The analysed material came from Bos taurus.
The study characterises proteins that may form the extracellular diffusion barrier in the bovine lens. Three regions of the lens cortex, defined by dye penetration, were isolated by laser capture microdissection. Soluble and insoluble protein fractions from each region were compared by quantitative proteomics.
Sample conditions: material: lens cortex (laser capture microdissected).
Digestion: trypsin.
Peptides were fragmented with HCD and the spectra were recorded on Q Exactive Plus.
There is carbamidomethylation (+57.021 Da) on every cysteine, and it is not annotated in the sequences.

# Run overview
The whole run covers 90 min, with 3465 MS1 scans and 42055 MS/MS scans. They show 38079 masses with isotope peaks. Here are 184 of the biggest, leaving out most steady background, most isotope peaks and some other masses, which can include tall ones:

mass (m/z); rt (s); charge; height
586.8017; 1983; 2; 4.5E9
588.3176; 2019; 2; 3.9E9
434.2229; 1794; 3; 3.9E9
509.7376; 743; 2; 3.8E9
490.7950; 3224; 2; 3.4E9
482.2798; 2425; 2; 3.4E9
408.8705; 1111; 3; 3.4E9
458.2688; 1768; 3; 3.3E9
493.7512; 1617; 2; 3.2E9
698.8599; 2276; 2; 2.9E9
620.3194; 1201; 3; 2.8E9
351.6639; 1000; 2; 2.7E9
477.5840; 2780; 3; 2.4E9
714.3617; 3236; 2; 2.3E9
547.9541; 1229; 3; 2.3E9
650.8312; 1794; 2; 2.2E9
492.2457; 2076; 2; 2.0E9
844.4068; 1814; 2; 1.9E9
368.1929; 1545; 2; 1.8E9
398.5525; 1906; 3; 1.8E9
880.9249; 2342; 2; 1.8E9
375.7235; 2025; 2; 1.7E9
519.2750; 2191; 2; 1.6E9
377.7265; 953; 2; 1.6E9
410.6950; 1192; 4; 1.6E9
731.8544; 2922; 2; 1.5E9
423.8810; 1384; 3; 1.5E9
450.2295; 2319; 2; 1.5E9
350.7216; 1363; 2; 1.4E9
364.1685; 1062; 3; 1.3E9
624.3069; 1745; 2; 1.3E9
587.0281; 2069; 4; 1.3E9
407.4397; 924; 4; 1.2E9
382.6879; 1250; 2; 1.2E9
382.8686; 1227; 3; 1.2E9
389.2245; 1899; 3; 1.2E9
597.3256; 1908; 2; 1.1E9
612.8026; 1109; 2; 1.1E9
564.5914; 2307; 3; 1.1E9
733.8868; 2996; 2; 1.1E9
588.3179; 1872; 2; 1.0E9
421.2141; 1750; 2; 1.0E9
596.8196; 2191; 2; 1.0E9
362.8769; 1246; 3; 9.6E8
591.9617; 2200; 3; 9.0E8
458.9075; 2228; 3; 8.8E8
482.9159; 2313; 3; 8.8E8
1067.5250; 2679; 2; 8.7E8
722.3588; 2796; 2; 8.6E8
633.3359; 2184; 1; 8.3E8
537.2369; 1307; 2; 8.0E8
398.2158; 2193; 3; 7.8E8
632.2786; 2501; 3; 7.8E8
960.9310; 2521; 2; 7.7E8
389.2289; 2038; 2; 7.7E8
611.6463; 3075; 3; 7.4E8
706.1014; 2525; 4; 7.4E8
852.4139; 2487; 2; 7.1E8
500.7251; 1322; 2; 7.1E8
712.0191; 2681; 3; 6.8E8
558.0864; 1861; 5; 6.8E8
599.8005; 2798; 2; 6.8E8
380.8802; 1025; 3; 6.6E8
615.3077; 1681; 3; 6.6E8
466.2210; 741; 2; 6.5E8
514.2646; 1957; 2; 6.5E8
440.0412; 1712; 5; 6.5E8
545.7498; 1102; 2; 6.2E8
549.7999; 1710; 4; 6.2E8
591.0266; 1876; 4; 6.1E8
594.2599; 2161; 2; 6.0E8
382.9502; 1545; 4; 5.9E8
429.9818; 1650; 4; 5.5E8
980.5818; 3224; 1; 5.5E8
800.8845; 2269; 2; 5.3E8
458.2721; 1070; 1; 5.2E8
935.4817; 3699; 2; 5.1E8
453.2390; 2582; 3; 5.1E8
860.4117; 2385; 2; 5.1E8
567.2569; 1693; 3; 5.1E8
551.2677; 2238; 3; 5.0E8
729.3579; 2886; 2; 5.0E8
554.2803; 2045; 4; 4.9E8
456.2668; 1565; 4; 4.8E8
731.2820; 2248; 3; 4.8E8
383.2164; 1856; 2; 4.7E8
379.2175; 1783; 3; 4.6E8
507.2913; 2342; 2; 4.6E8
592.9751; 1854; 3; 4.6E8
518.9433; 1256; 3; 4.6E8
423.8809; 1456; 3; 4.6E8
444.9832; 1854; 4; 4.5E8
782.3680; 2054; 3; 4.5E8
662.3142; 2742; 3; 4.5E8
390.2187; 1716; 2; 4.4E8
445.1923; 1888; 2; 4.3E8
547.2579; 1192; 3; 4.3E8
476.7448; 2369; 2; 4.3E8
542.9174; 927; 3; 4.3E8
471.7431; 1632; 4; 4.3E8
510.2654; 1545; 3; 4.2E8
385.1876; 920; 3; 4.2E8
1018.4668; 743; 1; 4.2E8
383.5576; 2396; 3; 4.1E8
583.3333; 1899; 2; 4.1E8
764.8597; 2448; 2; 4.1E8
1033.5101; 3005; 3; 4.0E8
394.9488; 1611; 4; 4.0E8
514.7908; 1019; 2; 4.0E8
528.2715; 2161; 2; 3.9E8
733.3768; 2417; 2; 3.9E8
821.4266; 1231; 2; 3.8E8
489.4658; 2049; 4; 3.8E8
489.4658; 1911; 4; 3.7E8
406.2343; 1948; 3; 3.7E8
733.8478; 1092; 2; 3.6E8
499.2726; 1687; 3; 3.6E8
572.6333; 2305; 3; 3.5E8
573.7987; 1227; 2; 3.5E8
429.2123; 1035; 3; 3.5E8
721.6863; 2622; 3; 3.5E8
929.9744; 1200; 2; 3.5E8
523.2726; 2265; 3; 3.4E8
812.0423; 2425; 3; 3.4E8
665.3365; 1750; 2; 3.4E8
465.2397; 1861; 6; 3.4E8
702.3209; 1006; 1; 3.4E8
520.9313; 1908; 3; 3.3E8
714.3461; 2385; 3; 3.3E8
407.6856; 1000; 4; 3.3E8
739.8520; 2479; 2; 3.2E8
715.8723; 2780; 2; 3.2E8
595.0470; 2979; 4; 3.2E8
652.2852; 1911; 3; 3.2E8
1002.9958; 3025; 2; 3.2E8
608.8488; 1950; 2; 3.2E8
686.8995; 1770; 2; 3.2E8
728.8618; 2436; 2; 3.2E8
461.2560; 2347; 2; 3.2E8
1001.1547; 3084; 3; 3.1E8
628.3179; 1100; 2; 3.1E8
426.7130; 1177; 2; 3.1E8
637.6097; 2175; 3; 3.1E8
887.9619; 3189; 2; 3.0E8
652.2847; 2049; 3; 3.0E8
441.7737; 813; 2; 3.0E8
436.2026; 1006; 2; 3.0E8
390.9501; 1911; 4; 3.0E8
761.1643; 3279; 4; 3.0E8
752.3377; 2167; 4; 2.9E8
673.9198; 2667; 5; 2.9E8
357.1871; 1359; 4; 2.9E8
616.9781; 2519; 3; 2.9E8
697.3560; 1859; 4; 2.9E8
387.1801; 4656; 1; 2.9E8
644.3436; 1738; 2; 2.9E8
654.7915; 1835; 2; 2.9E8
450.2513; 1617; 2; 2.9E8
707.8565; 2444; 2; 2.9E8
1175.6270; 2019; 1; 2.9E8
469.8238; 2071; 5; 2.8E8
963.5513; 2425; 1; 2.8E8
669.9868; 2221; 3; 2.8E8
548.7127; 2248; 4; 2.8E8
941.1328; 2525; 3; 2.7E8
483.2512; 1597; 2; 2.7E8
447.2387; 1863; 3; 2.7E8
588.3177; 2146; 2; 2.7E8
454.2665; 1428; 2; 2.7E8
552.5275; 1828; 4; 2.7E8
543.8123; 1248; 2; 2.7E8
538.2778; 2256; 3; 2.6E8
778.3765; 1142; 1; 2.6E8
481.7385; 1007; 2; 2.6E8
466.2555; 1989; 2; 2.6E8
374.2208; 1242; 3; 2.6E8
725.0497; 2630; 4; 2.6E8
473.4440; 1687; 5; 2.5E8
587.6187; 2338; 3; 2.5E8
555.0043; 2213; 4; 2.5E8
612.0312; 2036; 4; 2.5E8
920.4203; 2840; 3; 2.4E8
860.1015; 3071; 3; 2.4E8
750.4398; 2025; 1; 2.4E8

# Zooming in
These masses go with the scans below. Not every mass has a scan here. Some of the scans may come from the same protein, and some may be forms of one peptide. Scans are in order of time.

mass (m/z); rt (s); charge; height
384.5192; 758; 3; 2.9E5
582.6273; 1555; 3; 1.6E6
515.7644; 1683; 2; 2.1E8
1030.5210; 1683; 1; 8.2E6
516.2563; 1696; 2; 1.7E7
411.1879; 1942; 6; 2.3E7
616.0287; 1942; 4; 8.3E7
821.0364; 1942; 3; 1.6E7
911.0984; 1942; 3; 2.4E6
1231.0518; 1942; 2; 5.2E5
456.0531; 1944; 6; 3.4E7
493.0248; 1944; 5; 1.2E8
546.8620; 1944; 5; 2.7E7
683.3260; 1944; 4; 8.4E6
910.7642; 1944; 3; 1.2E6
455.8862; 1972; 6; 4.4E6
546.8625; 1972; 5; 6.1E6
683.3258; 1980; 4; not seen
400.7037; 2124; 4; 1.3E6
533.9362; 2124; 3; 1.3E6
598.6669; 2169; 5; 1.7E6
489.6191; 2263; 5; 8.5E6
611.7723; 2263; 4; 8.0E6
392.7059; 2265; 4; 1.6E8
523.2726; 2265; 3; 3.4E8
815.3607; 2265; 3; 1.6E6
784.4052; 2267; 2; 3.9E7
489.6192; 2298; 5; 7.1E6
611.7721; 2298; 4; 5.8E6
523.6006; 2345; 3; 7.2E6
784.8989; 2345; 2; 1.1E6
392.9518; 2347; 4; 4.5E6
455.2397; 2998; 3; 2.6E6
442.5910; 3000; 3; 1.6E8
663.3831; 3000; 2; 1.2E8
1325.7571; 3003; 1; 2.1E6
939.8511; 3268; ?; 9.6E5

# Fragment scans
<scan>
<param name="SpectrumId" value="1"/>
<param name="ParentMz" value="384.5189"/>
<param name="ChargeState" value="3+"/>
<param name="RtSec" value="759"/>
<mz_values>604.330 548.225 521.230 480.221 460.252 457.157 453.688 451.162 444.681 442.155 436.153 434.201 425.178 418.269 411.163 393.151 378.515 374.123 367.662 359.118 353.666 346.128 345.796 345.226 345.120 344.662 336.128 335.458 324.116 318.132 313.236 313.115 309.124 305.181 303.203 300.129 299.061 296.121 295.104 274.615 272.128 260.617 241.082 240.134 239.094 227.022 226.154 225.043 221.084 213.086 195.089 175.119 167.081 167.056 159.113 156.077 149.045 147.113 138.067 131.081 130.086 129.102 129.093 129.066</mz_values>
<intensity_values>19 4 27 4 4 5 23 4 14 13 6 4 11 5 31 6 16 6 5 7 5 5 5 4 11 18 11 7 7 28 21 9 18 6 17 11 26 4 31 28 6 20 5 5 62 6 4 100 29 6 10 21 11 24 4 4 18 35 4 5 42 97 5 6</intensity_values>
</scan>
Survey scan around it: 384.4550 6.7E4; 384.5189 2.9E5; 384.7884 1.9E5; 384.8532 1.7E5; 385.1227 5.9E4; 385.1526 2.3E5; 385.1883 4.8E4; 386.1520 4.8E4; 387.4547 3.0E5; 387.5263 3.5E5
Top candidate: HGSEHSVDGVK
Posterior probability: 0.99
Source protein: Carbonic anhydrase 3 (CA3, Q3SZX4)
Peak assignments:
129.102  y1-H2O
130.086  y1-NH3
147.113  y1
195.089  b2
274.615  b5²⁺
303.203  y3
309.124  b6-H2O²⁺
318.132  b6²⁺
367.662  b7²⁺
378.515  precursor-H2O³⁺
393.151  b4-H2O
411.163  b4
425.178  b8²⁺
444.681  b9-H2O²⁺
453.688  b9²⁺
548.225  b5
604.330  y6

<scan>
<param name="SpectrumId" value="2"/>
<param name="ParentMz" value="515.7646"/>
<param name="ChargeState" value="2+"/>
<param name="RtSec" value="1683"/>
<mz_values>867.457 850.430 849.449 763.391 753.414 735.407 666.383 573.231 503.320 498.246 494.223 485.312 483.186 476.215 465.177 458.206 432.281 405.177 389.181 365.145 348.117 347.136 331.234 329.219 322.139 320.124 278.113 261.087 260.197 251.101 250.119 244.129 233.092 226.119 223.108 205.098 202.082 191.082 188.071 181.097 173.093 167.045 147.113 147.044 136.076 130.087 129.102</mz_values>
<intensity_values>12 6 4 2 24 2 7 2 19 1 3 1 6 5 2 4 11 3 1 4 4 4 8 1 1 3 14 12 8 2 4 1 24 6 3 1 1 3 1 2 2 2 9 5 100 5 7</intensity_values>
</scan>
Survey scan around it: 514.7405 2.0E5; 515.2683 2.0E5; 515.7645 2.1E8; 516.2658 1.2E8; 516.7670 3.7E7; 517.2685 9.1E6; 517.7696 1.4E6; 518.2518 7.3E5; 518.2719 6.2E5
Top candidate: YNSYATALK
Posterior probability: 0.99
Source protein: Carbonic anhydrase 3 (CA3, Q3SZX4)
Peak assignments:
129.102  y1-H2O
130.087  y1-NH3
136.076  imm. Y
147.113  y1
173.093  internal AT
202.082  internal NS
223.108  internal SY-CO
226.119  internal ATA-H2O
233.092  internal SY-H2O
244.129  internal ATA
250.119  a2
251.101  internal SY
260.197  y2
261.087  b2-NH3
278.113  b2
322.139  internal SYA
331.234  y3
347.136  b3-H2O
348.117  b3-NH3
365.145  b3
432.281  y4
485.312  y5-H2O
503.320  y5
666.383  y6
735.407  y7-H2O
753.414  y7
849.449  y8-H2O
850.430  y8-NH3
867.457  y8

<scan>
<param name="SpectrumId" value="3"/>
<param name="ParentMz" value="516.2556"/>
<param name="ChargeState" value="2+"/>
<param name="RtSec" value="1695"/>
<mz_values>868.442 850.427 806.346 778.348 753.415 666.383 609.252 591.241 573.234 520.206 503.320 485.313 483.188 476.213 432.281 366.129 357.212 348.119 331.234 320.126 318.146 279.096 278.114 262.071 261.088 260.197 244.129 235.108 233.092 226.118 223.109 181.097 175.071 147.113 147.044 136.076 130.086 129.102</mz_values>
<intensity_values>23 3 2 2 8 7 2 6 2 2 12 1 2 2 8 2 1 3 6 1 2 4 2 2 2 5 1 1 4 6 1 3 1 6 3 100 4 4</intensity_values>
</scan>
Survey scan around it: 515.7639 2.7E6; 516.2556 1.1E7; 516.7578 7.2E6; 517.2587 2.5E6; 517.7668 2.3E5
Relative to scan 2, the neutral mass is about 0.98 Da heavier. Shared peaks include that scan's y1, y2, y3, y4, y5, y6 and y7. Moved by the same mass: scan 2's b2 to 279.096, b3 to 366.129, y8 to 868.442.
Top candidate: YN(deam)SYATALK
Posterior probability: 0.99
Source protein: Carbonic anhydrase 3 (CA3, Q3SZX4)
Peak assignments:
129.102  y1-H2O
130.086  y1-NH3
136.076  imm. Y
147.113  y1
226.118  internal ATA-H2O
235.108  internal YA
244.129  internal ATA
260.197  y2
261.088  b2-H2O
262.071  b2-NH3
279.096  b2
331.234  y3
348.119  b3-H2O
357.212  internal ATAL
366.129  b3
432.281  y4
485.313  y5-H2O
503.320  y5
666.383  y6
753.415  y7
850.427  y8-H2O
868.442  y8

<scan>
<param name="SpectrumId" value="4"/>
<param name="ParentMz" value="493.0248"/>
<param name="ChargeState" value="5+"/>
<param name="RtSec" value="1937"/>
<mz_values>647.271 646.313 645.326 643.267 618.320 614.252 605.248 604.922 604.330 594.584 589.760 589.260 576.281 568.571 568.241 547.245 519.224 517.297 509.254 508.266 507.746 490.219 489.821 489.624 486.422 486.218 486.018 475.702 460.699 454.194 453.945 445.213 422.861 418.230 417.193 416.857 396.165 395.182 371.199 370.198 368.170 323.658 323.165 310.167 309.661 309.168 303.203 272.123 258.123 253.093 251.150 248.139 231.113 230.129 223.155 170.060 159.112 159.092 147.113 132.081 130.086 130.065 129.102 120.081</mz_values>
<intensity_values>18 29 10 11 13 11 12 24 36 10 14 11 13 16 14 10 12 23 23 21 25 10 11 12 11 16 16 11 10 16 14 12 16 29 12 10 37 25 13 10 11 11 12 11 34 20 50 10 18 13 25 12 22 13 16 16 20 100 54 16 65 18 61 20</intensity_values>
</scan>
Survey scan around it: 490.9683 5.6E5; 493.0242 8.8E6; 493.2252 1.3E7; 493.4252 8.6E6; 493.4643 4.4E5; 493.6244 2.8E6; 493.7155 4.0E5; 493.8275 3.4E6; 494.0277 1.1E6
Relative to scan 1, this peptide measures about 1309.55 Da heavier. Shared peaks include scan 1's y1, y3 and y6.
Top candidate: QFHLHWGSSDDHGSEHSVDGVK
Posterior probability: 0.99
Source protein: Carbonic anhydrase 3 (CA3, Q3SZX4)
Peak assignments:
120.081  imm. F
129.102  y1-H2O
130.086  y1-NH3
147.113  y1
159.092  imm. W
223.155  internal HL-CO
248.139  a2
251.150  internal HL
253.093  internal DH
258.123  b2-H2O
272.123  internal VDG
303.203  y3
323.165  b5-H2O²⁺
323.658  b5-NH3²⁺
371.199  y7²⁺
395.182  b3-H2O
396.165  b3-NH3
418.230  y4
422.861  y12³⁺
445.213  b7-NH3²⁺
489.624  precursor-NH3⁵⁺
489.821  precursor-NH3⁵⁺ iso1
490.219  y14³⁺
507.746  y10²⁺
508.266  b4-H2O
509.254  b4-NH3
517.297  y5
519.224  y15³⁺
576.281  y11²⁺
589.260  b10-H2O²⁺
589.760  b10-NH3²⁺
604.330  y6
645.326  b5-H2O
646.313  b5-NH3
647.271  b11-NH3²⁺

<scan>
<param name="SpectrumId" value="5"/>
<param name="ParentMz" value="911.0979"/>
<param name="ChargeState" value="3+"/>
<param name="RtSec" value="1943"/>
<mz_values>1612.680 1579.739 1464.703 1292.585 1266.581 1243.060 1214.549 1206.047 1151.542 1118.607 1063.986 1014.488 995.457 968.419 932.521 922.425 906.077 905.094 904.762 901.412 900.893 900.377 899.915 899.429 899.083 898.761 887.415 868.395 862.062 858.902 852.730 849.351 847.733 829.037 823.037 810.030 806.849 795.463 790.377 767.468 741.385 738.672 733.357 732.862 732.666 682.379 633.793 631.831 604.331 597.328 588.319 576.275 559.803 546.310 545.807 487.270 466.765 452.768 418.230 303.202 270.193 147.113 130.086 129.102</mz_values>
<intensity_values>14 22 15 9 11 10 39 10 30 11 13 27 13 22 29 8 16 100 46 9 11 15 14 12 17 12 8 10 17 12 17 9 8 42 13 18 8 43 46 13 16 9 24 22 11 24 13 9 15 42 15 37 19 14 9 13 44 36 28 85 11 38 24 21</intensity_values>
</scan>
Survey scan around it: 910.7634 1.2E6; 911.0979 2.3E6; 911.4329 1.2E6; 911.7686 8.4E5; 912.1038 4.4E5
Top candidate: LRQFHLHWGSSDDHGSEHSVDGVK with an M+1 precursor
Posterior probability: 0.99
Source protein: Carbonic anhydrase 3 (CA3, Q3SZX4)
Peak assignments:
129.102  y1-H2O
130.086  y1-NH3
147.113  y1
270.193  b2
303.202  y3
418.230  y4
466.765  b7²⁺
559.803  b8²⁺
576.275  y11²⁺
588.319  b9²⁺
604.331  y6
631.831  b10²⁺
633.793  y12²⁺
682.379  b5
732.862  b12²⁺
733.357  b12²⁺ iso1
741.385  y7
767.468  a6
790.377  b13²⁺
795.463  b6
806.849  y16²⁺
858.902  b14²⁺
887.415  b15²⁺
904.762  precursor-H2O³⁺
905.094  precursor-NH3³⁺
922.425  b16-NH3²⁺
932.521  b7
968.419  y18²⁺
995.457  b17²⁺
1014.488  y10
1063.986  b18²⁺
1118.607  b8
1151.542  y11
1206.047  b21-NH3²⁺
1214.549  b21²⁺
1243.060  b22²⁺
1266.581  y12
1292.585  b23²⁺
1464.703  b12
1579.739  b13
1612.680  y16

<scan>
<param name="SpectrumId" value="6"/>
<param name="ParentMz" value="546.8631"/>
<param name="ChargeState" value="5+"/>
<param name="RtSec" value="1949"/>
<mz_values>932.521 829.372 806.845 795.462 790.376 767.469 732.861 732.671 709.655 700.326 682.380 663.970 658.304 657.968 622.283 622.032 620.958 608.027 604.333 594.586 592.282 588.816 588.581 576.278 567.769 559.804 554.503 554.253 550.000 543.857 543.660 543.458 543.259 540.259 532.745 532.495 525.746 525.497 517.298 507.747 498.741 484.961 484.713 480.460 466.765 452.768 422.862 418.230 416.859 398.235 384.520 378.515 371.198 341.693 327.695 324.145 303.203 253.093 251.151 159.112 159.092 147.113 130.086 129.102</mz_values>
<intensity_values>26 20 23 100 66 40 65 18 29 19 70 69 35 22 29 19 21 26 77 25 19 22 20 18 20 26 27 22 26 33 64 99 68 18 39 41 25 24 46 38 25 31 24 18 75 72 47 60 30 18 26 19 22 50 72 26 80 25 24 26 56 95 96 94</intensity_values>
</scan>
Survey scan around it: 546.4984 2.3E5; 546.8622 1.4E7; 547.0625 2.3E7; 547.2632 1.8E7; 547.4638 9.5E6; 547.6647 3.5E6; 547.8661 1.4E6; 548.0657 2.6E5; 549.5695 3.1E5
Compared with scan 4, this peptide measures about 269.19 Da heavier. Shared peaks include that scan's y3, y4, y5, y6, y7²⁺, y10²⁺, y11²⁺ and y12³⁺.
Top candidate: LRQFHLHWGSSDDHGSEHSVDGVK
Posterior probability: 0.99
Source protein: Carbonic anhydrase 3 (CA3, Q3SZX4)
Peak assignments:
129.102  y1-H2O
130.086  y1-NH3
147.113  y1
159.092  imm. W
251.151  internal HL
253.093  internal DH
303.203  y3
324.145  internal HW
341.693  b5²⁺
371.198  y7²⁺
384.520  y11³⁺
398.235  b6²⁺
418.230  y4
422.862  y12³⁺
466.765  b7²⁺
498.741  y10-H2O²⁺
507.747  y10²⁺
517.298  y5
543.259  precursor-H2O⁵⁺
543.458  precursor-NH3⁵⁺
543.660  precursor-NH3⁵⁺ iso1
543.857  precursor-NH3⁵⁺ iso2
559.804  b8²⁺
576.278  y11²⁺
604.333  y6
620.958  b16³⁺
663.970  b17³⁺
682.380  b5
709.655  b18³⁺
732.861  b12²⁺
767.469  a6
790.376  b13²⁺
795.462  b6
806.845  y16²⁺
932.521  b7

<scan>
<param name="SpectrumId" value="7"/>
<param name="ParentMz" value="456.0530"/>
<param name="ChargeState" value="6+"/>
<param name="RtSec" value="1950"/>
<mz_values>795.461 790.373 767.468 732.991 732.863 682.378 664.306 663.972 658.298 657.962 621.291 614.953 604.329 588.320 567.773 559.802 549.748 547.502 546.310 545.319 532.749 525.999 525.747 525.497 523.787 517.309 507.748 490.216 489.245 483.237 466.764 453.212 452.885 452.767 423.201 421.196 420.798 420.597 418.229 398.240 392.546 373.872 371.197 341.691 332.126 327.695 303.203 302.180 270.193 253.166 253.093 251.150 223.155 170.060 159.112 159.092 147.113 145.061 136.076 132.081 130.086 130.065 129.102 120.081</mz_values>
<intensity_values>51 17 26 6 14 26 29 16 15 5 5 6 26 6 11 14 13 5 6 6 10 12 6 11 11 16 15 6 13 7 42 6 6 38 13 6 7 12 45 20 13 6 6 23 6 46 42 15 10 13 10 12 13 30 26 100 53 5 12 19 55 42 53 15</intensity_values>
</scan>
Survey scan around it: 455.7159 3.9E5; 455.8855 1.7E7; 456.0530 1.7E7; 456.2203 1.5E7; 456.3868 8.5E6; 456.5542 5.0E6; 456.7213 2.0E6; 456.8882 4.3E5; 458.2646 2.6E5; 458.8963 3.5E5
Top candidate: LRQFHLHWGSSDDHGSEHSVDGVK with an M+1 precursor
Posterior probability: 0.99
Source protein: Carbonic anhydrase 3 (CA3, Q3SZX4)
Peak assignments:
120.081  imm. F
129.102  y1-H2O
130.086  y1-NH3
145.061  internal GS
147.113  y1
159.092  imm. W
223.155  internal HL-CO
251.150  internal HL
253.093  internal DH
253.166  b2-NH3
270.193  b2
303.203  y3
341.691  b5²⁺
371.197  y7²⁺
392.546  b9³⁺
398.240  b6²⁺
418.229  y4
452.885  precursor-H2O⁶⁺
453.212  internal EHSV
466.764  b7²⁺
490.216  y14³⁺
507.748  y10²⁺
545.319  b4
559.802  b8²⁺
588.320  b9²⁺
604.329  y6
663.972  b17³⁺
664.306  b17³⁺ iso1
682.378  b5
732.863  b12²⁺
767.468  a6
790.373  b13²⁺
795.461  b6

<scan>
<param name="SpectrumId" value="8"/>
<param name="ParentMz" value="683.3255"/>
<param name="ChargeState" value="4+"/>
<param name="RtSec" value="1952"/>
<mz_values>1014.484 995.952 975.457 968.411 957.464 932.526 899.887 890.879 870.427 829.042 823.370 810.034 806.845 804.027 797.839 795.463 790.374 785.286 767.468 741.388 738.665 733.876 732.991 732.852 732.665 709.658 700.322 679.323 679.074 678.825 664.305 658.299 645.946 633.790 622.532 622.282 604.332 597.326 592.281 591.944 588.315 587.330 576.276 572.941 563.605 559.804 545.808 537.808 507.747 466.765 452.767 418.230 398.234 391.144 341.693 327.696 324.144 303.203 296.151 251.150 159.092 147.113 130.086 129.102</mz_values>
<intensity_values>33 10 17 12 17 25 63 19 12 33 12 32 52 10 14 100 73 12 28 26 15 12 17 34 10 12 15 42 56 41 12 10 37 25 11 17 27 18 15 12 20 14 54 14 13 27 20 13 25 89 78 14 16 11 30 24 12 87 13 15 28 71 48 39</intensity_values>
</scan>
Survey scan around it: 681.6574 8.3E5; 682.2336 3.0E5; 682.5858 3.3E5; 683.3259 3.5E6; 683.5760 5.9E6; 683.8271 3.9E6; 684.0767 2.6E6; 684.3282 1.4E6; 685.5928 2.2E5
Same neutral mass as scan 6, in a different charge state and at about the same time. Shared peaks include that scan's b18³⁺, y1, y3, y4, y6, y10²⁺, y11²⁺ and y16²⁺.
Top candidate: LRQFHLHWGSSDDHGSEHSVDGVK
Posterior probability: 0.99
Source protein: Carbonic anhydrase 3 (CA3, Q3SZX4)
Peak assignments:
129.102  y1-H2O
130.086  y1-NH3
147.113  y1
159.092  imm. W
251.150  internal HL
296.151  internal HW-CO
303.203  y3
324.144  internal HW
341.693  b5²⁺
398.234  b6²⁺
418.230  y4
466.765  b7²⁺
507.747  y10²⁺
559.804  b8²⁺
572.941  b14³⁺
576.276  y11²⁺
588.315  b9²⁺
591.944  b15³⁺
592.281  b15³⁺ iso1
604.332  y6
633.790  y12²⁺
645.946  y18³⁺
678.825  precursor-H2O⁴⁺
679.074  precursor-NH3⁴⁺
679.323  precursor-NH3⁴⁺ iso1
709.658  b18³⁺
738.665  b19³⁺
741.388  y7
767.468  a6
790.374  b13²⁺
795.463  b6
797.839  y16-H2O²⁺
806.845  y16²⁺
810.034  b21³⁺
829.042  b22³⁺
870.427  y8
890.879  y17-H2O²⁺
899.887  y17²⁺
932.526  b7
957.464  y9
968.411  y18²⁺
1014.484  y10

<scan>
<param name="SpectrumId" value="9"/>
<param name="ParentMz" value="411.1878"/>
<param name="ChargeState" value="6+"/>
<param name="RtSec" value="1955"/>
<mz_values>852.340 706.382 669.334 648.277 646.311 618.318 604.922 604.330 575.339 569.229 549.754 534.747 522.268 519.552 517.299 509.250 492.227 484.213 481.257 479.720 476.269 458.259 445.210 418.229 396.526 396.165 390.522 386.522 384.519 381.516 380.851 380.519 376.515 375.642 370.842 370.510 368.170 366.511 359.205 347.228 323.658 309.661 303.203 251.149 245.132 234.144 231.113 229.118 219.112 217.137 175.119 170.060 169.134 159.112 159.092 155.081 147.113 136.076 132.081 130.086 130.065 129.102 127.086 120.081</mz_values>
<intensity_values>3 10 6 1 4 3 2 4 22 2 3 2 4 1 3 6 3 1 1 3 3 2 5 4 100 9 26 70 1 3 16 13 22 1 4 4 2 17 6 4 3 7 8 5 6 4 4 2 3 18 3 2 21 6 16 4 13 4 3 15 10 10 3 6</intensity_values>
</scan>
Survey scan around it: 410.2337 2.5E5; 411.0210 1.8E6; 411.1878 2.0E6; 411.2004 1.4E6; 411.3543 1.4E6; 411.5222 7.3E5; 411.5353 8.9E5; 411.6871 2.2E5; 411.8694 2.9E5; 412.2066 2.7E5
Top candidate: QFHLHWGSSDDHGSEHSVDGVK with an M+1 precursor
Posterior probability: 0.85
Source protein: Carbonic anhydrase 3 (CA3, Q3SZX4)
Peak assignments:
120.081  imm. F
129.102  y1-H2O
130.086  y1-NH3
147.113  y1
159.092  imm. W
303.203  y3
323.658  b5-NH3²⁺
384.519  y11³⁺
396.165  b3-NH3
418.229  y4
445.210  b7-NH3²⁺
509.250  b4-NH3
517.299  y5
604.330  y6
646.311  b5-NH3
852.340  b15-NH3²⁺

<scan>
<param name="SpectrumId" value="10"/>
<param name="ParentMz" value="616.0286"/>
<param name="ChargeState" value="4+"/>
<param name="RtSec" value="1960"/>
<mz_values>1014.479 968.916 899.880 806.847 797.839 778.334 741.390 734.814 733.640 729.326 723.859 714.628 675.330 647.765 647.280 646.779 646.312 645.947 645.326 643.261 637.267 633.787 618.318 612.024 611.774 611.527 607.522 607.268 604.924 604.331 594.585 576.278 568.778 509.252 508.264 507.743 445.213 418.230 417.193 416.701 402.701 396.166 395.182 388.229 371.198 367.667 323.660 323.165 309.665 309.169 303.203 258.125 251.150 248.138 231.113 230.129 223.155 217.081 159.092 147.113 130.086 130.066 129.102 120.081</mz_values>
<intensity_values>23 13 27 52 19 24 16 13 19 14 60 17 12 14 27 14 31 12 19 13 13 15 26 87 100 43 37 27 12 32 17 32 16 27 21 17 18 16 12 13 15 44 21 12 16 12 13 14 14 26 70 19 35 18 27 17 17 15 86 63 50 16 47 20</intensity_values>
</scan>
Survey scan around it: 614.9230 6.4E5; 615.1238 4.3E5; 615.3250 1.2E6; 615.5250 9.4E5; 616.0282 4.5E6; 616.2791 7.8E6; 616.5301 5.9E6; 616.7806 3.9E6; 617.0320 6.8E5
The same neutral mass as scan 4, in a different charge state and at about the same time. Shared peaks include that scan's y1, y3, y4, y6, y7²⁺, y10²⁺ and y11²⁺.
Top candidate: QFHLHWGSSDDHGSEHSVDGVK
Posterior probability: 0.99
Source protein: Carbonic anhydrase 3 (CA3, Q3SZX4)
Peak assignments:
120.081  imm. F
129.102  y1-H2O
130.086  y1-NH3
147.113  y1
159.092  imm. W
217.081  internal SE
223.155  internal HL-CO
248.138  a2
251.150  internal HL
258.125  b2-H2O
303.203  y3
323.165  b5-H2O²⁺
323.660  b5-NH3²⁺
371.198  y7²⁺
395.182  b3-H2O
396.166  b3-NH3
416.701  b6-NH3²⁺
418.230  y4
445.213  b7-NH3²⁺
507.743  y10²⁺
508.264  b4-H2O
509.252  b4-NH3
576.278  y11²⁺
604.331  y6
611.527  precursor-H2O⁴⁺
611.774  precursor-NH3⁴⁺
612.024  precursor-NH3⁴⁺ iso1
633.787  y12²⁺
645.326  b5-H2O
645.947  y18³⁺
646.312  b5-NH3
646.779  b11-H2O²⁺
729.326  y20³⁺
734.814  y14²⁺
741.390  y7
778.334  y15²⁺
797.839  y16-H2O²⁺
806.847  y16²⁺
899.880  y17²⁺
1014.479  y10

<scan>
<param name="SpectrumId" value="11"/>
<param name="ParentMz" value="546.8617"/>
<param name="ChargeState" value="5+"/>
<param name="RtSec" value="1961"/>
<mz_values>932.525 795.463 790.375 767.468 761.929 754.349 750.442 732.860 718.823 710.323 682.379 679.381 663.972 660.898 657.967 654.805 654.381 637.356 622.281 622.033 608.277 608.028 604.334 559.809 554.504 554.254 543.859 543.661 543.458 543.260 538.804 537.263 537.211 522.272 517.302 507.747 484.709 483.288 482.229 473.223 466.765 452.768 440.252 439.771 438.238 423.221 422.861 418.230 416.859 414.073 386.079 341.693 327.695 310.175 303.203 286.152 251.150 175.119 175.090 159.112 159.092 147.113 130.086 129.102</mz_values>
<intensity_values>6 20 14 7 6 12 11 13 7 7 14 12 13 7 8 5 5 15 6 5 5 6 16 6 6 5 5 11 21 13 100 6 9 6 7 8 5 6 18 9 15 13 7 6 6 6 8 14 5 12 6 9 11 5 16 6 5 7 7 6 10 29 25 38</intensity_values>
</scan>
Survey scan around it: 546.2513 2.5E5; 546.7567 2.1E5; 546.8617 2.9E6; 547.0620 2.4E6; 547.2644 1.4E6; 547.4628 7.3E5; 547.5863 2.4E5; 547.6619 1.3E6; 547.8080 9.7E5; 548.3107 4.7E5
The same neutral mass as scan 8, at another charge and at about the same time. The peaks in common include that scan's b7²⁺, b8²⁺, b13²⁺, y1, y3, y4, y6 and y10²⁺.
Top candidate: LRQFHLHWGSSDDHGSEHSVDGVK
Posterior probability: 0.99
Source protein: Carbonic anhydrase 3 (CA3, Q3SZX4)
Peak assignments:
129.102  y1-H2O
130.086  y1-NH3
147.113  y1
159.092  imm. W
303.203  y3
341.693  b5²⁺
418.230  y4
422.861  y12³⁺
466.765  b7²⁺
507.747  y10²⁺
517.302  y5
543.260  precursor-H2O⁵⁺
543.458  precursor-NH3⁵⁺
543.661  precursor-NH3⁵⁺ iso1
543.859  precursor-NH3⁵⁺ iso2
559.809  b8²⁺
604.334  y6
654.381  a5
663.972  b17³⁺
682.379  b5
732.860  b12²⁺
767.468  a6
790.375  b13²⁺
795.463  b6
932.525  b7

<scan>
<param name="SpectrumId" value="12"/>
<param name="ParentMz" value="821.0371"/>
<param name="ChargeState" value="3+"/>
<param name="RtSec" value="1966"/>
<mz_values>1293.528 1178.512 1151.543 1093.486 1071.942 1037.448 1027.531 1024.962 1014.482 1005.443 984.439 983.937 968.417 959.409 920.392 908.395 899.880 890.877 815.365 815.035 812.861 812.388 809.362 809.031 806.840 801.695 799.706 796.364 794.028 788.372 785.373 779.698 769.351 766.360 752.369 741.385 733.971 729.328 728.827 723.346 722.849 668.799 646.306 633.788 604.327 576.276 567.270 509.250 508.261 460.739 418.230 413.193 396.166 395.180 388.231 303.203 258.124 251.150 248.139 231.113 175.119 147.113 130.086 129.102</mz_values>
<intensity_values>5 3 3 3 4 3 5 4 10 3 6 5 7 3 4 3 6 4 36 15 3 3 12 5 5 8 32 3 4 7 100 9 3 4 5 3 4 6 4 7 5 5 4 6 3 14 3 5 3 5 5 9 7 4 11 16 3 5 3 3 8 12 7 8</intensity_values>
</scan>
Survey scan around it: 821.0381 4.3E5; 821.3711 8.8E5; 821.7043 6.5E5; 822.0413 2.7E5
Same neutral mass as scan 4, at another charge and at about the same time. The peaks in common include scan 4's y1, y3, y4, y6 and y11²⁺.
Top candidate: QFHLHWGSSDDHGSEHSVDGVK
Posterior probability: 0.99
Source protein: Carbonic anhydrase 3 (CA3, Q3SZX4)
Peak assignments:
129.102  y1-H2O
130.086  y1-NH3
147.113  y1
248.139  a2
251.150  internal HL
258.124  b2-H2O
303.203  y3
395.180  b3-H2O
396.166  b3-NH3
413.193  b3
418.230  y4
508.261  b4-H2O
509.250  b4-NH3
567.270  y11-H2O²⁺
576.276  y11²⁺
604.327  y6
633.788  y12²⁺
646.306  b5-NH3
729.328  y20³⁺
741.385  y7
806.840  y16²⁺
815.035  precursor-H2O³⁺
815.365  precursor-NH3³⁺
890.877  y17-H2O²⁺
899.880  y17²⁺
920.392  b16-H2O²⁺
959.409  y18-H2O²⁺
968.417  y18²⁺
1014.482  y10
1024.962  y19²⁺
1093.486  y20²⁺
1151.543  y11
1178.512  b10-NH3
1293.528  b11-NH3

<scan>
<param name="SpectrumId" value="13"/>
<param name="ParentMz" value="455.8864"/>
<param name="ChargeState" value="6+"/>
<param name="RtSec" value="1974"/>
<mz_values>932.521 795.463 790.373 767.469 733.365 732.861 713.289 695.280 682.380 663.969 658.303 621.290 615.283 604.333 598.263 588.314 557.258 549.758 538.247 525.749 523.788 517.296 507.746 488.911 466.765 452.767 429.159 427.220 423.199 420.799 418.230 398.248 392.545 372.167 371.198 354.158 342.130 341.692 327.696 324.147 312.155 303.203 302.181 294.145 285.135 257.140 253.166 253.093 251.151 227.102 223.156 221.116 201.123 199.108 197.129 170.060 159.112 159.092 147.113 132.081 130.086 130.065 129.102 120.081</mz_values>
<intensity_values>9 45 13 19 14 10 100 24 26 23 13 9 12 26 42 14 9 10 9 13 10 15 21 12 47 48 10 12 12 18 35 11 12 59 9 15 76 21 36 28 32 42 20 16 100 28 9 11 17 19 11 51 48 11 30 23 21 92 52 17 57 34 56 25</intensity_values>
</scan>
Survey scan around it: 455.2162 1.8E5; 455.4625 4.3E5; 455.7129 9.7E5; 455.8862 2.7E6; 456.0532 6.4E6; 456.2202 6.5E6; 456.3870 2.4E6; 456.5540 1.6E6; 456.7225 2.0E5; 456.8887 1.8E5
The same neutral mass as scan 8, at another charge and at about the same time. The peaks in common include scan 8's b7²⁺, b9²⁺, b13²⁺, y1, y3, y4, y6 and y10²⁺.
Top candidate: LRQFHLHWGSSDDHGSEHSVDGVK
Posterior probability: 0.99
Source protein: Carbonic anhydrase 3 (CA3, Q3SZX4)
Peak assignments:
120.081  imm. F
129.102  y1-H2O
130.086  y1-NH3
147.113  y1
159.092  imm. W
253.166  b2-NH3
303.203  y3
341.692  b5²⁺
371.198  y7²⁺
392.545  b9³⁺
398.248  b3
418.230  y4
466.765  b7²⁺
488.911  b12³⁺
507.746  y10²⁺
517.296  y5
588.314  b9²⁺
604.333  y6
663.969  b17³⁺
682.380  b5
732.861  b12²⁺
733.365  b12²⁺ iso1
767.469  a6
790.373  b13²⁺
795.463  b6
932.521  b7

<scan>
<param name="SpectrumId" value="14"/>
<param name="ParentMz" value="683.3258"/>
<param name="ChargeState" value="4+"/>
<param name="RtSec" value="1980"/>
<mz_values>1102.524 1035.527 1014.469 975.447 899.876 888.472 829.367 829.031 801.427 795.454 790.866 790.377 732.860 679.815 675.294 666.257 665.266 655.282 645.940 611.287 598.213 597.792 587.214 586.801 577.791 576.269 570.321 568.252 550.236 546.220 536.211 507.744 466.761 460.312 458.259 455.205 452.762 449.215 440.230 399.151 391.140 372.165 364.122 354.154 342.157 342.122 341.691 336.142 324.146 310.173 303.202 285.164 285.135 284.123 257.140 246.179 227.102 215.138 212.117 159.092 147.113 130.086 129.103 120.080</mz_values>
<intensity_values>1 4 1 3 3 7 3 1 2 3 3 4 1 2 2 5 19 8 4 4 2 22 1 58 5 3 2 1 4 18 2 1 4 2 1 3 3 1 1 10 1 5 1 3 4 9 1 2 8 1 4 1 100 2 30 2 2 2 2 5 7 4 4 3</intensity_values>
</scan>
Same neutral mass as scan 13, in a different charge state and at about the same time. Shared peaks include scan 13's b5²⁺, b6, b7²⁺, b12²⁺, b13²⁺, y1, y3 and y10²⁺.
Top candidate: LRQFHLHWGSSDDHGSEHSVDGVK
Posterior probability: 0.90
Source protein: Carbonic anhydrase 3 (CA3, Q3SZX4)
Peak assignments:
120.080  imm. F
129.103  y1-H2O
130.086  y1-NH3
147.113  y1
159.092  imm. W
246.179  y2
303.202  y3
341.691  b5²⁺
466.761  b7²⁺
507.744  y10²⁺
576.269  y11²⁺
645.940  y18³⁺
732.860  b12²⁺
790.377  b13²⁺
795.454  b6
829.031  b22³⁺
829.367  b22³⁺ iso1
899.876  y17²⁺
1014.469  y10

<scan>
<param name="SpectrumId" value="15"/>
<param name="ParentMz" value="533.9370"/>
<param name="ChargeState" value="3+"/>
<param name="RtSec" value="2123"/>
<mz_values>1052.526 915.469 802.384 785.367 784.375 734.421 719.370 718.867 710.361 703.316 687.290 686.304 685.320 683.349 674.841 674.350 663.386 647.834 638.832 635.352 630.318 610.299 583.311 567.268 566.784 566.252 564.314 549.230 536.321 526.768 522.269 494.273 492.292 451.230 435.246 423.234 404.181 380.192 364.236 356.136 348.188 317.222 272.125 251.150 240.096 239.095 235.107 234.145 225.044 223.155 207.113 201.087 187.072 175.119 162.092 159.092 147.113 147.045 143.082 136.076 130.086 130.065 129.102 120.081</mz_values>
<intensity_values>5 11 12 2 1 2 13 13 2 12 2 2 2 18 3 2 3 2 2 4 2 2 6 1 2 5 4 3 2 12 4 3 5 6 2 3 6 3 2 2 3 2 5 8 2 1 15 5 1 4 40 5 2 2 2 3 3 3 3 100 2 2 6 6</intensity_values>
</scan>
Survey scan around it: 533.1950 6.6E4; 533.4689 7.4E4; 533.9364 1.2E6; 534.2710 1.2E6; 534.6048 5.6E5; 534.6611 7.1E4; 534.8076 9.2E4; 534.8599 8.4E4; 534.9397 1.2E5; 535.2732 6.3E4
Top candidate: YAAELHLVHW(diox)NSK
Posterior probability: 0.90
Source protein: Carbonic anhydrase 3 (CA3, Q3SZX4)
Peak assignments:
129.102  y1-H2O
130.086  y1-NH3
136.076  imm. Y
143.082  internal AA
147.113  y1
159.092  imm. W
201.087  internal AE
207.113  a2
223.155  internal LH-CO
234.145  y2
235.107  b2
251.150  internal LH
272.125  internal AAE
348.188  y3
356.136  internal HW(diox)
364.236  internal LHL
380.192  internal ELH
451.230  internal AELH
526.768  y8²⁺
549.230  y4-NH3
566.252  y4
583.311  y9²⁺
647.834  y10²⁺
674.350  y11-H2O²⁺
674.841  y11-NH3²⁺
683.349  y11²⁺
703.316  y5
710.361  y12-NH3²⁺
718.867  y12²⁺
719.370  y12²⁺ iso1
784.375  y6-H2O
802.384  y6
915.469  y7
1052.526  y8

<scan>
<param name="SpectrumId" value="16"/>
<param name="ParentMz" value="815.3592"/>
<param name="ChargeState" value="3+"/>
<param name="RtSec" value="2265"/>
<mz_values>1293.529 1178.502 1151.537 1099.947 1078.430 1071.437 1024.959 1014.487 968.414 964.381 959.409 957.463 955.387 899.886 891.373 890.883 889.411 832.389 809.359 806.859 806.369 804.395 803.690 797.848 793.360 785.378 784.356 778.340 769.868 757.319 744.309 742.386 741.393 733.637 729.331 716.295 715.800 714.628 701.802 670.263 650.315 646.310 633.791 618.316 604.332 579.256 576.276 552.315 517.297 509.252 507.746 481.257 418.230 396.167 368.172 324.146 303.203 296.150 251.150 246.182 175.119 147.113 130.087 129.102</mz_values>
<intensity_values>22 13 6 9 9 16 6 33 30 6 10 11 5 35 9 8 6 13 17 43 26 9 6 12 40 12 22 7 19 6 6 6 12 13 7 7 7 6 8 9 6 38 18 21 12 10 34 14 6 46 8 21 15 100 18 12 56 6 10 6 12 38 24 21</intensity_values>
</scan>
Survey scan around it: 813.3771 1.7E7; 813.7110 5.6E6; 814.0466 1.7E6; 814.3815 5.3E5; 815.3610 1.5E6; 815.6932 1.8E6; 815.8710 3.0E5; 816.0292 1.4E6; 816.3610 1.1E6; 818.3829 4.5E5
Against scan 10, this peptide measures about 17.03 Da lighter. Recurring here: that scan's y7, y10, y10²⁺, y11²⁺, y12²⁺, y15²⁺, y17²⁺ and y20³⁺.
Top candidate: (pyro)-QFHLHWGSSDDHGSEHSVDGVK
Posterior probability: 0.99
Source protein: Carbonic anhydrase 3 (CA3, Q3SZX4)
Peak assignments:
129.102  y1-H2O
130.087  y1-NH3
147.113  y1
246.182  y2
251.150  internal HL
296.150  internal HW-CO
303.203  y3
324.146  internal HW
368.172  a3
396.167  b3
418.230  y4
481.257  a4
507.746  y10²⁺
509.252  b4
517.297  y5
576.276  y11²⁺
604.332  y6
618.316  a5
633.791  y12²⁺
646.310  b5
715.800  b12²⁺
716.295  b12²⁺ iso1
729.331  y20³⁺
741.393  y7
744.309  b13²⁺
778.340  y15²⁺
797.848  y16-H2O²⁺
804.395  a6
809.359  precursor-H2O³⁺
832.389  b6
889.411  b7
890.883  y17-H2O²⁺
891.373  y17-NH3²⁺
899.886  y17²⁺
955.387  b17-H2O²⁺
957.463  y9
959.409  b8-NH3
968.414  y18²⁺
1014.487  y10
1024.959  y19²⁺
1071.437  b19²⁺
1099.947  b20²⁺
1151.537  y11
1178.502  b10
1293.529  b11

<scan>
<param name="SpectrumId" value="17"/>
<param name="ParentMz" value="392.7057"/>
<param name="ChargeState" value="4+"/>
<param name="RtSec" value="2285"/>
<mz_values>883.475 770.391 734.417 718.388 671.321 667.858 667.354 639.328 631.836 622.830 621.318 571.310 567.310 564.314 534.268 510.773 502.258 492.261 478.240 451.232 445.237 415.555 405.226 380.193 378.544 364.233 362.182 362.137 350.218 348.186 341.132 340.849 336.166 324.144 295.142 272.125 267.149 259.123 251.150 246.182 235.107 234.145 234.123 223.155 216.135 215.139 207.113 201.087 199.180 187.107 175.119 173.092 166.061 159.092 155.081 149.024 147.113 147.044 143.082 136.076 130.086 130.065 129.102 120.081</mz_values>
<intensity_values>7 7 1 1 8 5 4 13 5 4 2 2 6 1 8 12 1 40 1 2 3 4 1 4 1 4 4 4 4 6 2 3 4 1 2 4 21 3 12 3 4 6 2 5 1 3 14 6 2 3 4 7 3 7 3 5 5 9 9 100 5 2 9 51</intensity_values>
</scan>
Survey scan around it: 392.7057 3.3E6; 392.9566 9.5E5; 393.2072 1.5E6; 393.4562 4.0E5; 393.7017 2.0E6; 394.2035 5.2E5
Compared with scan 15, this peptide measures about 32.00 Da lighter. Shared peaks include that scan's b2, y1, y2 and y3. Shifted by that mass, divided by the ion's charge: scan 15's y4 to 534.268, y5 to 671.321, y6 to 770.391, y7 to 883.475, y8²⁺ to 510.773.
Top candidate: YAAELHLVHWNSK
Posterior probability: 0.99
Source protein: Carbonic anhydrase 3 (CA3, Q3SZX4)
Peak assignments:
129.102  y1-H2O
130.086  y1-NH3
136.076  imm. Y
143.082  internal AA
147.113  y1
159.092  imm. W
173.092  internal AE-CO
201.087  internal AE
207.113  a2
216.135  y2-H2O
223.155  internal LH-CO
234.145  y2
235.107  b2
251.150  internal LH
259.123  y4-NH3²⁺
272.125  internal AAE
324.144  internal HW
336.166  y5²⁺
340.849  y8³⁺
348.186  y3
350.218  internal HLV
362.182  internal ELH-H2O
364.233  internal LHL
378.544  y9³⁺
380.193  internal ELH
445.237  y11³⁺
502.258  y8-NH3²⁺
510.773  y8²⁺
534.268  y4
567.310  y9²⁺
622.830  y10-H2O²⁺
631.836  y10²⁺
667.354  y11²⁺
667.858  y11²⁺ iso1
671.321  y5
770.391  y6
883.475  y7

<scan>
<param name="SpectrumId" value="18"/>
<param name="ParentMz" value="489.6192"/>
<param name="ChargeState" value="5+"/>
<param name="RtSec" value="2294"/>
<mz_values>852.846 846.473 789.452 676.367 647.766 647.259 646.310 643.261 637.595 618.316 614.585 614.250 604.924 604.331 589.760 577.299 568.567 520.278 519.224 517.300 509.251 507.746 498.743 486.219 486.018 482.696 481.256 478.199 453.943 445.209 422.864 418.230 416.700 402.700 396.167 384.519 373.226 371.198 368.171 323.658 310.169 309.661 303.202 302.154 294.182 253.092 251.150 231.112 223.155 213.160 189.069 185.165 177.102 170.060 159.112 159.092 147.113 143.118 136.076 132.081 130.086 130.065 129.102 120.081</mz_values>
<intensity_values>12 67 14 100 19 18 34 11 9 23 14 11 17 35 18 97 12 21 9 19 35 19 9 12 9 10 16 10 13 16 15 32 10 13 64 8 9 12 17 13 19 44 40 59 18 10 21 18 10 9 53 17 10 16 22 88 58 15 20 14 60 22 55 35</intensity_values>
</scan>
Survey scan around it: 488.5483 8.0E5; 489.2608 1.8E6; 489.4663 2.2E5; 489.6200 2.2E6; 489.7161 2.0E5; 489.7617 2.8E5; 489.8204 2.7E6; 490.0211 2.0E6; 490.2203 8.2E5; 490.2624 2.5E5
Same neutral mass as scan 16, in a different charge state and at about the same time. Shared peaks include scan 16's b4, b5, y1, y3, y4, y5, y6 and y10²⁺.
Top candidate: (pyro)-QFHLHWGSSDDHGSEHSVDGVK
Posterior probability: 0.99
Source protein: Carbonic anhydrase 3 (CA3, Q3SZX4)
Peak assignments:
120.081  imm. F
129.102  y1-H2O
130.086  y1-NH3
147.113  y1
159.092  imm. W
223.155  internal HL-CO
231.112  a2
251.150  internal HL
253.092  internal DH
303.202  y3
323.658  b5²⁺
368.171  a3
371.198  y7²⁺
384.519  y11³⁺
396.167  b3
416.700  b6²⁺
418.230  y4
422.864  y12³⁺
445.209  b7²⁺
481.256  a4
486.018  precursor-H2O⁵⁺
486.219  precursor-NH3⁵⁺
498.743  y10-H2O²⁺
507.746  y10²⁺
509.251  b4
517.300  y5
519.224  y15³⁺
568.567  b15³⁺
589.760  b10²⁺
604.331  y6
614.250  b16³⁺
614.585  b16³⁺ iso1
618.316  a5
643.261  b17³⁺
646.310  b5

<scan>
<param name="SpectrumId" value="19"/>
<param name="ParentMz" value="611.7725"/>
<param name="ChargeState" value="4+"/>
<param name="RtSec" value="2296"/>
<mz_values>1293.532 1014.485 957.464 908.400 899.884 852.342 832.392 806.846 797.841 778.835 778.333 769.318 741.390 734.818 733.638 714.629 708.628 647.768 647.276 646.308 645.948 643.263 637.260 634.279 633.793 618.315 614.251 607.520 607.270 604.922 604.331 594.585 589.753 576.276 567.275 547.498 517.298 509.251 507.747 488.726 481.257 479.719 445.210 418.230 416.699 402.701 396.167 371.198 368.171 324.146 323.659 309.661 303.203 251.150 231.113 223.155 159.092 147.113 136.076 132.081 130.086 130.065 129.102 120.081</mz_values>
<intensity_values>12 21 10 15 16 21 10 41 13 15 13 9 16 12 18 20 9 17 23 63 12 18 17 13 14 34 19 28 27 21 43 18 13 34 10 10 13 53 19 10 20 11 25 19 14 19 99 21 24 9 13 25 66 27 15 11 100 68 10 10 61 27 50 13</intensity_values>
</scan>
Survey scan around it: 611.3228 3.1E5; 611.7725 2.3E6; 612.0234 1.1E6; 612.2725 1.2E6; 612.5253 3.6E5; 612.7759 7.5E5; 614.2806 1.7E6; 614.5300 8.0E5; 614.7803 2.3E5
The same neutral mass as scan 18, at another charge and at about the same time. Recurring here: that scan's b17³⁺, y1, y3, y4, y5, y6, y7²⁺ and y10²⁺.
Top candidate: (pyro)-QFHLHWGSSDDHGSEHSVDGVK
Posterior probability: 0.99
Source protein: Carbonic anhydrase 3 (CA3, Q3SZX4)
Peak assignments:
120.081  imm. F
129.102  y1-H2O
130.086  y1-NH3
147.113  y1
159.092  imm. W
223.155  internal HL-CO
231.113  a2
251.150  internal HL
303.203  y3
323.659  b5²⁺
324.146  internal HW
368.171  a3
371.198  y7²⁺
396.167  b3
416.699  b6²⁺
418.230  y4
445.210  b7²⁺
479.719  b8-H2O²⁺
481.257  a4
488.726  b8²⁺
507.747  y10²⁺
509.251  b4
517.298  y5
567.275  y11-H2O²⁺
576.276  y11²⁺
589.753  b10²⁺
604.331  y6
607.270  precursor-H2O⁴⁺
607.520  precursor-NH3⁴⁺
614.251  b16³⁺
618.315  a5
633.793  y12²⁺
643.263  b17³⁺
645.948  y18³⁺
646.308  b5
714.629  b19³⁺
733.638  b20³⁺
734.818  y14²⁺
741.390  y7
778.333  y15²⁺
778.835  y15²⁺ iso1
797.841  y16-H2O²⁺
806.846  y16²⁺
832.392  b6
852.342  b15²⁺
899.884  y17²⁺
957.464  y9
1014.485  y10
1293.532  b11

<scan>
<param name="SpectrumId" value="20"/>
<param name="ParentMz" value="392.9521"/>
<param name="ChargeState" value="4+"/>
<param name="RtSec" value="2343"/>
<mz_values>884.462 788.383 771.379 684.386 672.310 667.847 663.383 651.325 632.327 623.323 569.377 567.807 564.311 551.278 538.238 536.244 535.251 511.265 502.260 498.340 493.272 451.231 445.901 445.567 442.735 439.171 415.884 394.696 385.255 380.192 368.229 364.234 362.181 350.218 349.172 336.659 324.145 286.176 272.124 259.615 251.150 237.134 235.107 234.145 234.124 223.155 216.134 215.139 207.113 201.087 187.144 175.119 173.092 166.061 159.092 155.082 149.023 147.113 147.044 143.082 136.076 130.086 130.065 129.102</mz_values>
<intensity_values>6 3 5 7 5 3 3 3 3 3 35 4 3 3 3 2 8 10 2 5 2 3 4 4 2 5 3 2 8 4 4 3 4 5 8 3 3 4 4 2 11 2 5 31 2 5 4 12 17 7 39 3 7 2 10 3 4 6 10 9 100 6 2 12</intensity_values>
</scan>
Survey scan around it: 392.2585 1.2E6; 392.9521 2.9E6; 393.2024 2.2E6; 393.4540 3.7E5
Compared with scan 17, this peptide measures about 0.99 Da heavier. Recurring here: that scan's b2, y1 and y2. Moved by the same mass, divided by the ion's charge: scan 17's y3 to 349.172, y4 to 535.251, y5 to 672.310, y5²⁺ to 336.659, y6 to 771.379.
Top candidate: YAAELHLVHWN(deam)SK
Posterior probability: 0.99
Source protein: Carbonic anhydrase 3 (CA3, Q3SZX4)
Peak assignments:
129.102  y1-H2O
130.086  y1-NH3
136.076  imm. Y
143.082  internal AA
147.113  y1
159.092  imm. W
173.092  internal AE-CO
201.087  internal AE
207.113  a2
216.134  y2-H2O
223.155  internal LH-CO
234.145  y2
235.107  b2
237.134  internal VH
251.150  internal LH
259.615  y4-NH3²⁺
272.124  internal AAE
324.145  internal HW
336.659  y5²⁺
349.172  y3
350.218  internal HLV
362.181  internal ELH-H2O
364.234  internal LHL
380.192  internal ELH
439.171  internal HWN(deam)
442.735  y7²⁺
445.567  y11³⁺
445.901  y11³⁺ iso1
451.231  internal AELH
502.260  y8-H2O²⁺
511.265  y8²⁺
535.251  y4
538.238  internal VHWN(deam)
567.807  y9²⁺
623.323  y10-H2O²⁺
632.327  y10²⁺
667.847  y11²⁺
672.310  y5
771.379  y6
884.462  y7

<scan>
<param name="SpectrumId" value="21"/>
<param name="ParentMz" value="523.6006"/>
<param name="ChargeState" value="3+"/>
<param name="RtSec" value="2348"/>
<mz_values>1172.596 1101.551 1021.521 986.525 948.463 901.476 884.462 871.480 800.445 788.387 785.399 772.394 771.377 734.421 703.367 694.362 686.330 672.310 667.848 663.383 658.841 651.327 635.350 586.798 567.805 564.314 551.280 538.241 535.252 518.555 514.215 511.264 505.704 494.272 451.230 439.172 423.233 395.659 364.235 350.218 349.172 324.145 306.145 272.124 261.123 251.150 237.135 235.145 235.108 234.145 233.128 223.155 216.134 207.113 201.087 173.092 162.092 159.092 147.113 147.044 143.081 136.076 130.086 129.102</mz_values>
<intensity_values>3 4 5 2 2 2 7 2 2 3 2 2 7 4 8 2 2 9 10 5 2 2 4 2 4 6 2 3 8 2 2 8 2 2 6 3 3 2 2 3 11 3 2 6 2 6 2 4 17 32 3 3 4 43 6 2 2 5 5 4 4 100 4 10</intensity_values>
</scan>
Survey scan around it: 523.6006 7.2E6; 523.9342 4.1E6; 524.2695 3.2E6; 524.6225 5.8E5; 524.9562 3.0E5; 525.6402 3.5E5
Same neutral mass as scan 20, at another charge and at about the same time. Shared peaks include scan 20's y3, y4, y5, y6, y7, y8²⁺, y9²⁺ and y11²⁺.
Top candidate: YAAELHLVHWN(deam)SK
Posterior probability: 0.99
Source protein: Carbonic anhydrase 3 (CA3, Q3SZX4)
Peak assignments:
129.102  y1-H2O
130.086  y1-NH3
136.076  imm. Y
143.081  internal AA
147.113  y1
159.092  imm. W
173.092  internal AE-CO
201.087  internal AE
207.113  a2
216.134  y2-H2O
223.155  internal LH-CO
234.145  y2
235.108  b2
237.135  internal VH
251.150  internal LH
272.124  internal AAE
306.145  b3
324.145  internal HW
349.172  y3
350.218  internal HLV
364.235  internal LHL
439.172  internal HWN(deam)
451.230  internal AELH
511.264  y8²⁺
535.252  y4
538.241  internal VHWN(deam)
567.805  y9²⁺
658.841  y11-H2O²⁺
667.848  y11²⁺
672.310  y5
694.362  y12-H2O²⁺
703.367  y12²⁺
771.377  y6
884.462  y7
1021.521  y8

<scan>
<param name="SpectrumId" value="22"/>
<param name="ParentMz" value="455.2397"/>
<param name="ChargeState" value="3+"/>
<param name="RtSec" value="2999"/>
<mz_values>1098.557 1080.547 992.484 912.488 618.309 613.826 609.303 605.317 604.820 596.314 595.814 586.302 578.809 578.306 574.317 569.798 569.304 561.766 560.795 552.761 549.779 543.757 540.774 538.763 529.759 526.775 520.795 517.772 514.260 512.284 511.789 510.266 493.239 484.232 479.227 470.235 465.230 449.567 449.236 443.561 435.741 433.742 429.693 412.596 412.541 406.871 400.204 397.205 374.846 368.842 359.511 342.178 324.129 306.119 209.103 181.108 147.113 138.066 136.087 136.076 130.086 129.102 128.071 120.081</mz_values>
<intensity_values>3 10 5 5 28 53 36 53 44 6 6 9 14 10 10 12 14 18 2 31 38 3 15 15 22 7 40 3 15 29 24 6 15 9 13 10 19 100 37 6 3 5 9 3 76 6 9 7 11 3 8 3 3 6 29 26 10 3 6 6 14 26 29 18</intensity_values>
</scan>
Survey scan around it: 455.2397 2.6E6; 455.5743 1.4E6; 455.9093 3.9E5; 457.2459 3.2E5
Top candidate: no reliable match

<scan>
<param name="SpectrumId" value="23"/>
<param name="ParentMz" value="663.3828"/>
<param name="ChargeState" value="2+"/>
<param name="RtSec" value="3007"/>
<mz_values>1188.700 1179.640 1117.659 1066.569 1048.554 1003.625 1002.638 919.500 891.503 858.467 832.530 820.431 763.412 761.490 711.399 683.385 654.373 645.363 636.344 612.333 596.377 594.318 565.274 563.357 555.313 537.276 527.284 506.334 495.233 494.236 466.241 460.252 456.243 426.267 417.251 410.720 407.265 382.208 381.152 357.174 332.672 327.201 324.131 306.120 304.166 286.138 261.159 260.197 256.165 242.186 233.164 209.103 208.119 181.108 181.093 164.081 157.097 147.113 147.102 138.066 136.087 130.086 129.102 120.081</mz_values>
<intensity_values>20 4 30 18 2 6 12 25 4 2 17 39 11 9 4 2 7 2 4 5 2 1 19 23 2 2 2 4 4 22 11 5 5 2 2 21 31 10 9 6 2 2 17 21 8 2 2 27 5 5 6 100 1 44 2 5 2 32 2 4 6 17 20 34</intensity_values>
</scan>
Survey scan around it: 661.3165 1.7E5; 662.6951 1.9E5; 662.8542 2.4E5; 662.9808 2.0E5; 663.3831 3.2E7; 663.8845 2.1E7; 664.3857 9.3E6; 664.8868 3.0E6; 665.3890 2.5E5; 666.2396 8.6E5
Top candidate: HADGIAVVGVFLK
Posterior probability: 0.99
Source protein: Carbonic anhydrase 3 (CA3, Q3SZX4)
Peak assignments:
120.081  imm. F
129.102  y1-H2O
130.086  y1-NH3
147.113  y1
157.097  internal VG
181.108  a2
209.103  b2
233.164  internal FL-CO
242.186  y2-H2O
256.165  internal VVG
260.197  y2
261.159  internal FL
286.138  internal DGI
304.166  internal GVF
306.120  b3-H2O
324.131  b3
327.201  internal AVVG
332.672  b7²⁺
357.174  internal ADGI
381.152  b4
382.208  b8²⁺
407.265  y3
410.720  b9²⁺
417.251  internal GVFL
460.252  b10²⁺
466.241  a5
494.236  b5
506.334  y4
537.276  a6
563.357  y5
565.274  b6
654.373  precursor-H2O²⁺
761.490  y7
763.412  b8
820.431  b9
832.530  y8
891.503  a10
919.500  b10
1002.638  y10
1048.554  b11-H2O
1066.569  b11
1117.659  y11
1188.700  y12

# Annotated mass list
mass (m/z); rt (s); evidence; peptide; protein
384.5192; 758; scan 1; HGSEHSVDGVK; CA3
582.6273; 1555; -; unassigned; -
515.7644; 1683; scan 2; YNSYATALK; CA3
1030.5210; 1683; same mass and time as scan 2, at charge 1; YNSYATALK; CA3
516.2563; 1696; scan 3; YN(deam)SYATALK; CA3
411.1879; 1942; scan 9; QFHLHWGSSDDHGSEHSVDGVK with an M+1 precursor; CA3
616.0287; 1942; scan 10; QFHLHWGSSDDHGSEHSVDGVK; CA3
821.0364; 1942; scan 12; QFHLHWGSSDDHGSEHSVDGVK; CA3
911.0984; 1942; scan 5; LRQFHLHWGSSDDHGSEHSVDGVK with an M+1 precursor; CA3
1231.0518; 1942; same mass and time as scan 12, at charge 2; QFHLHWGSSDDHGSEHSVDGVK; CA3
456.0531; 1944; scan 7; LRQFHLHWGSSDDHGSEHSVDGVK with an M+1 precursor; CA3
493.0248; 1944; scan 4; QFHLHWGSSDDHGSEHSVDGVK; CA3
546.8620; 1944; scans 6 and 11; LRQFHLHWGSSDDHGSEHSVDGVK; CA3
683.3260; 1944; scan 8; LRQFHLHWGSSDDHGSEHSVDGVK; CA3
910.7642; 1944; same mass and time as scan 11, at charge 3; LRQFHLHWGSSDDHGSEHSVDGVK; CA3
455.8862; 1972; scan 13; LRQFHLHWGSSDDHGSEHSVDGVK; CA3
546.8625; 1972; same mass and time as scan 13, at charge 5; LRQFHLHWGSSDDHGSEHSVDGVK; CA3
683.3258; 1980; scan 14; LRQFHLHWGSSDDHGSEHSVDGVK; CA3
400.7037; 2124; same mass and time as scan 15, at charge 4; YAAELHLVHW(diox)NSK; CA3
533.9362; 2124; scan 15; YAAELHLVHW(diox)NSK; CA3
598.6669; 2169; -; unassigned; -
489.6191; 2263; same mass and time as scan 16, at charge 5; (pyro)-QFHLHWGSSDDHGSEHSVDGVK; CA3
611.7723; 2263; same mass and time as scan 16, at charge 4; (pyro)-QFHLHWGSSDDHGSEHSVDGVK; CA3
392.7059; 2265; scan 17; YAAELHLVHWNSK; CA3
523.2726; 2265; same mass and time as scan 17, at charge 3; YAAELHLVHWNSK; CA3
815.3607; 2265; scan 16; (pyro)-QFHLHWGSSDDHGSEHSVDGVK; CA3
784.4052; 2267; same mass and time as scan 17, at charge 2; YAAELHLVHWNSK; CA3
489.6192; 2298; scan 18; (pyro)-QFHLHWGSSDDHGSEHSVDGVK; CA3
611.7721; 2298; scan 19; (pyro)-QFHLHWGSSDDHGSEHSVDGVK; CA3
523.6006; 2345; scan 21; YAAELHLVHWN(deam)SK; CA3
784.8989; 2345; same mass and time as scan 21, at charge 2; YAAELHLVHWN(deam)SK; CA3
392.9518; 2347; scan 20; YAAELHLVHWN(deam)SK; CA3
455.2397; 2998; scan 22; unassigned; -
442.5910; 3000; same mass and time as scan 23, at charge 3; HADGIAVVGVFLK; CA3
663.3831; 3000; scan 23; HADGIAVVGVFLK; CA3
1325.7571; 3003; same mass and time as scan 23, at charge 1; HADGIAVVGVFLK; CA3
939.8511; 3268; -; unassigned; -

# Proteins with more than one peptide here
- Scans 1, 2, 3, 4, 5, 6, 7, 8, 9, 10, 11, 12, 13, 14, 15, 16, 17, 18, 19, 20, 21 and 23: 6 peptides of Carbonic anhydrase 3 (CA3, Q3SZX4). These scans cover residues 90-148 of its 260 residues.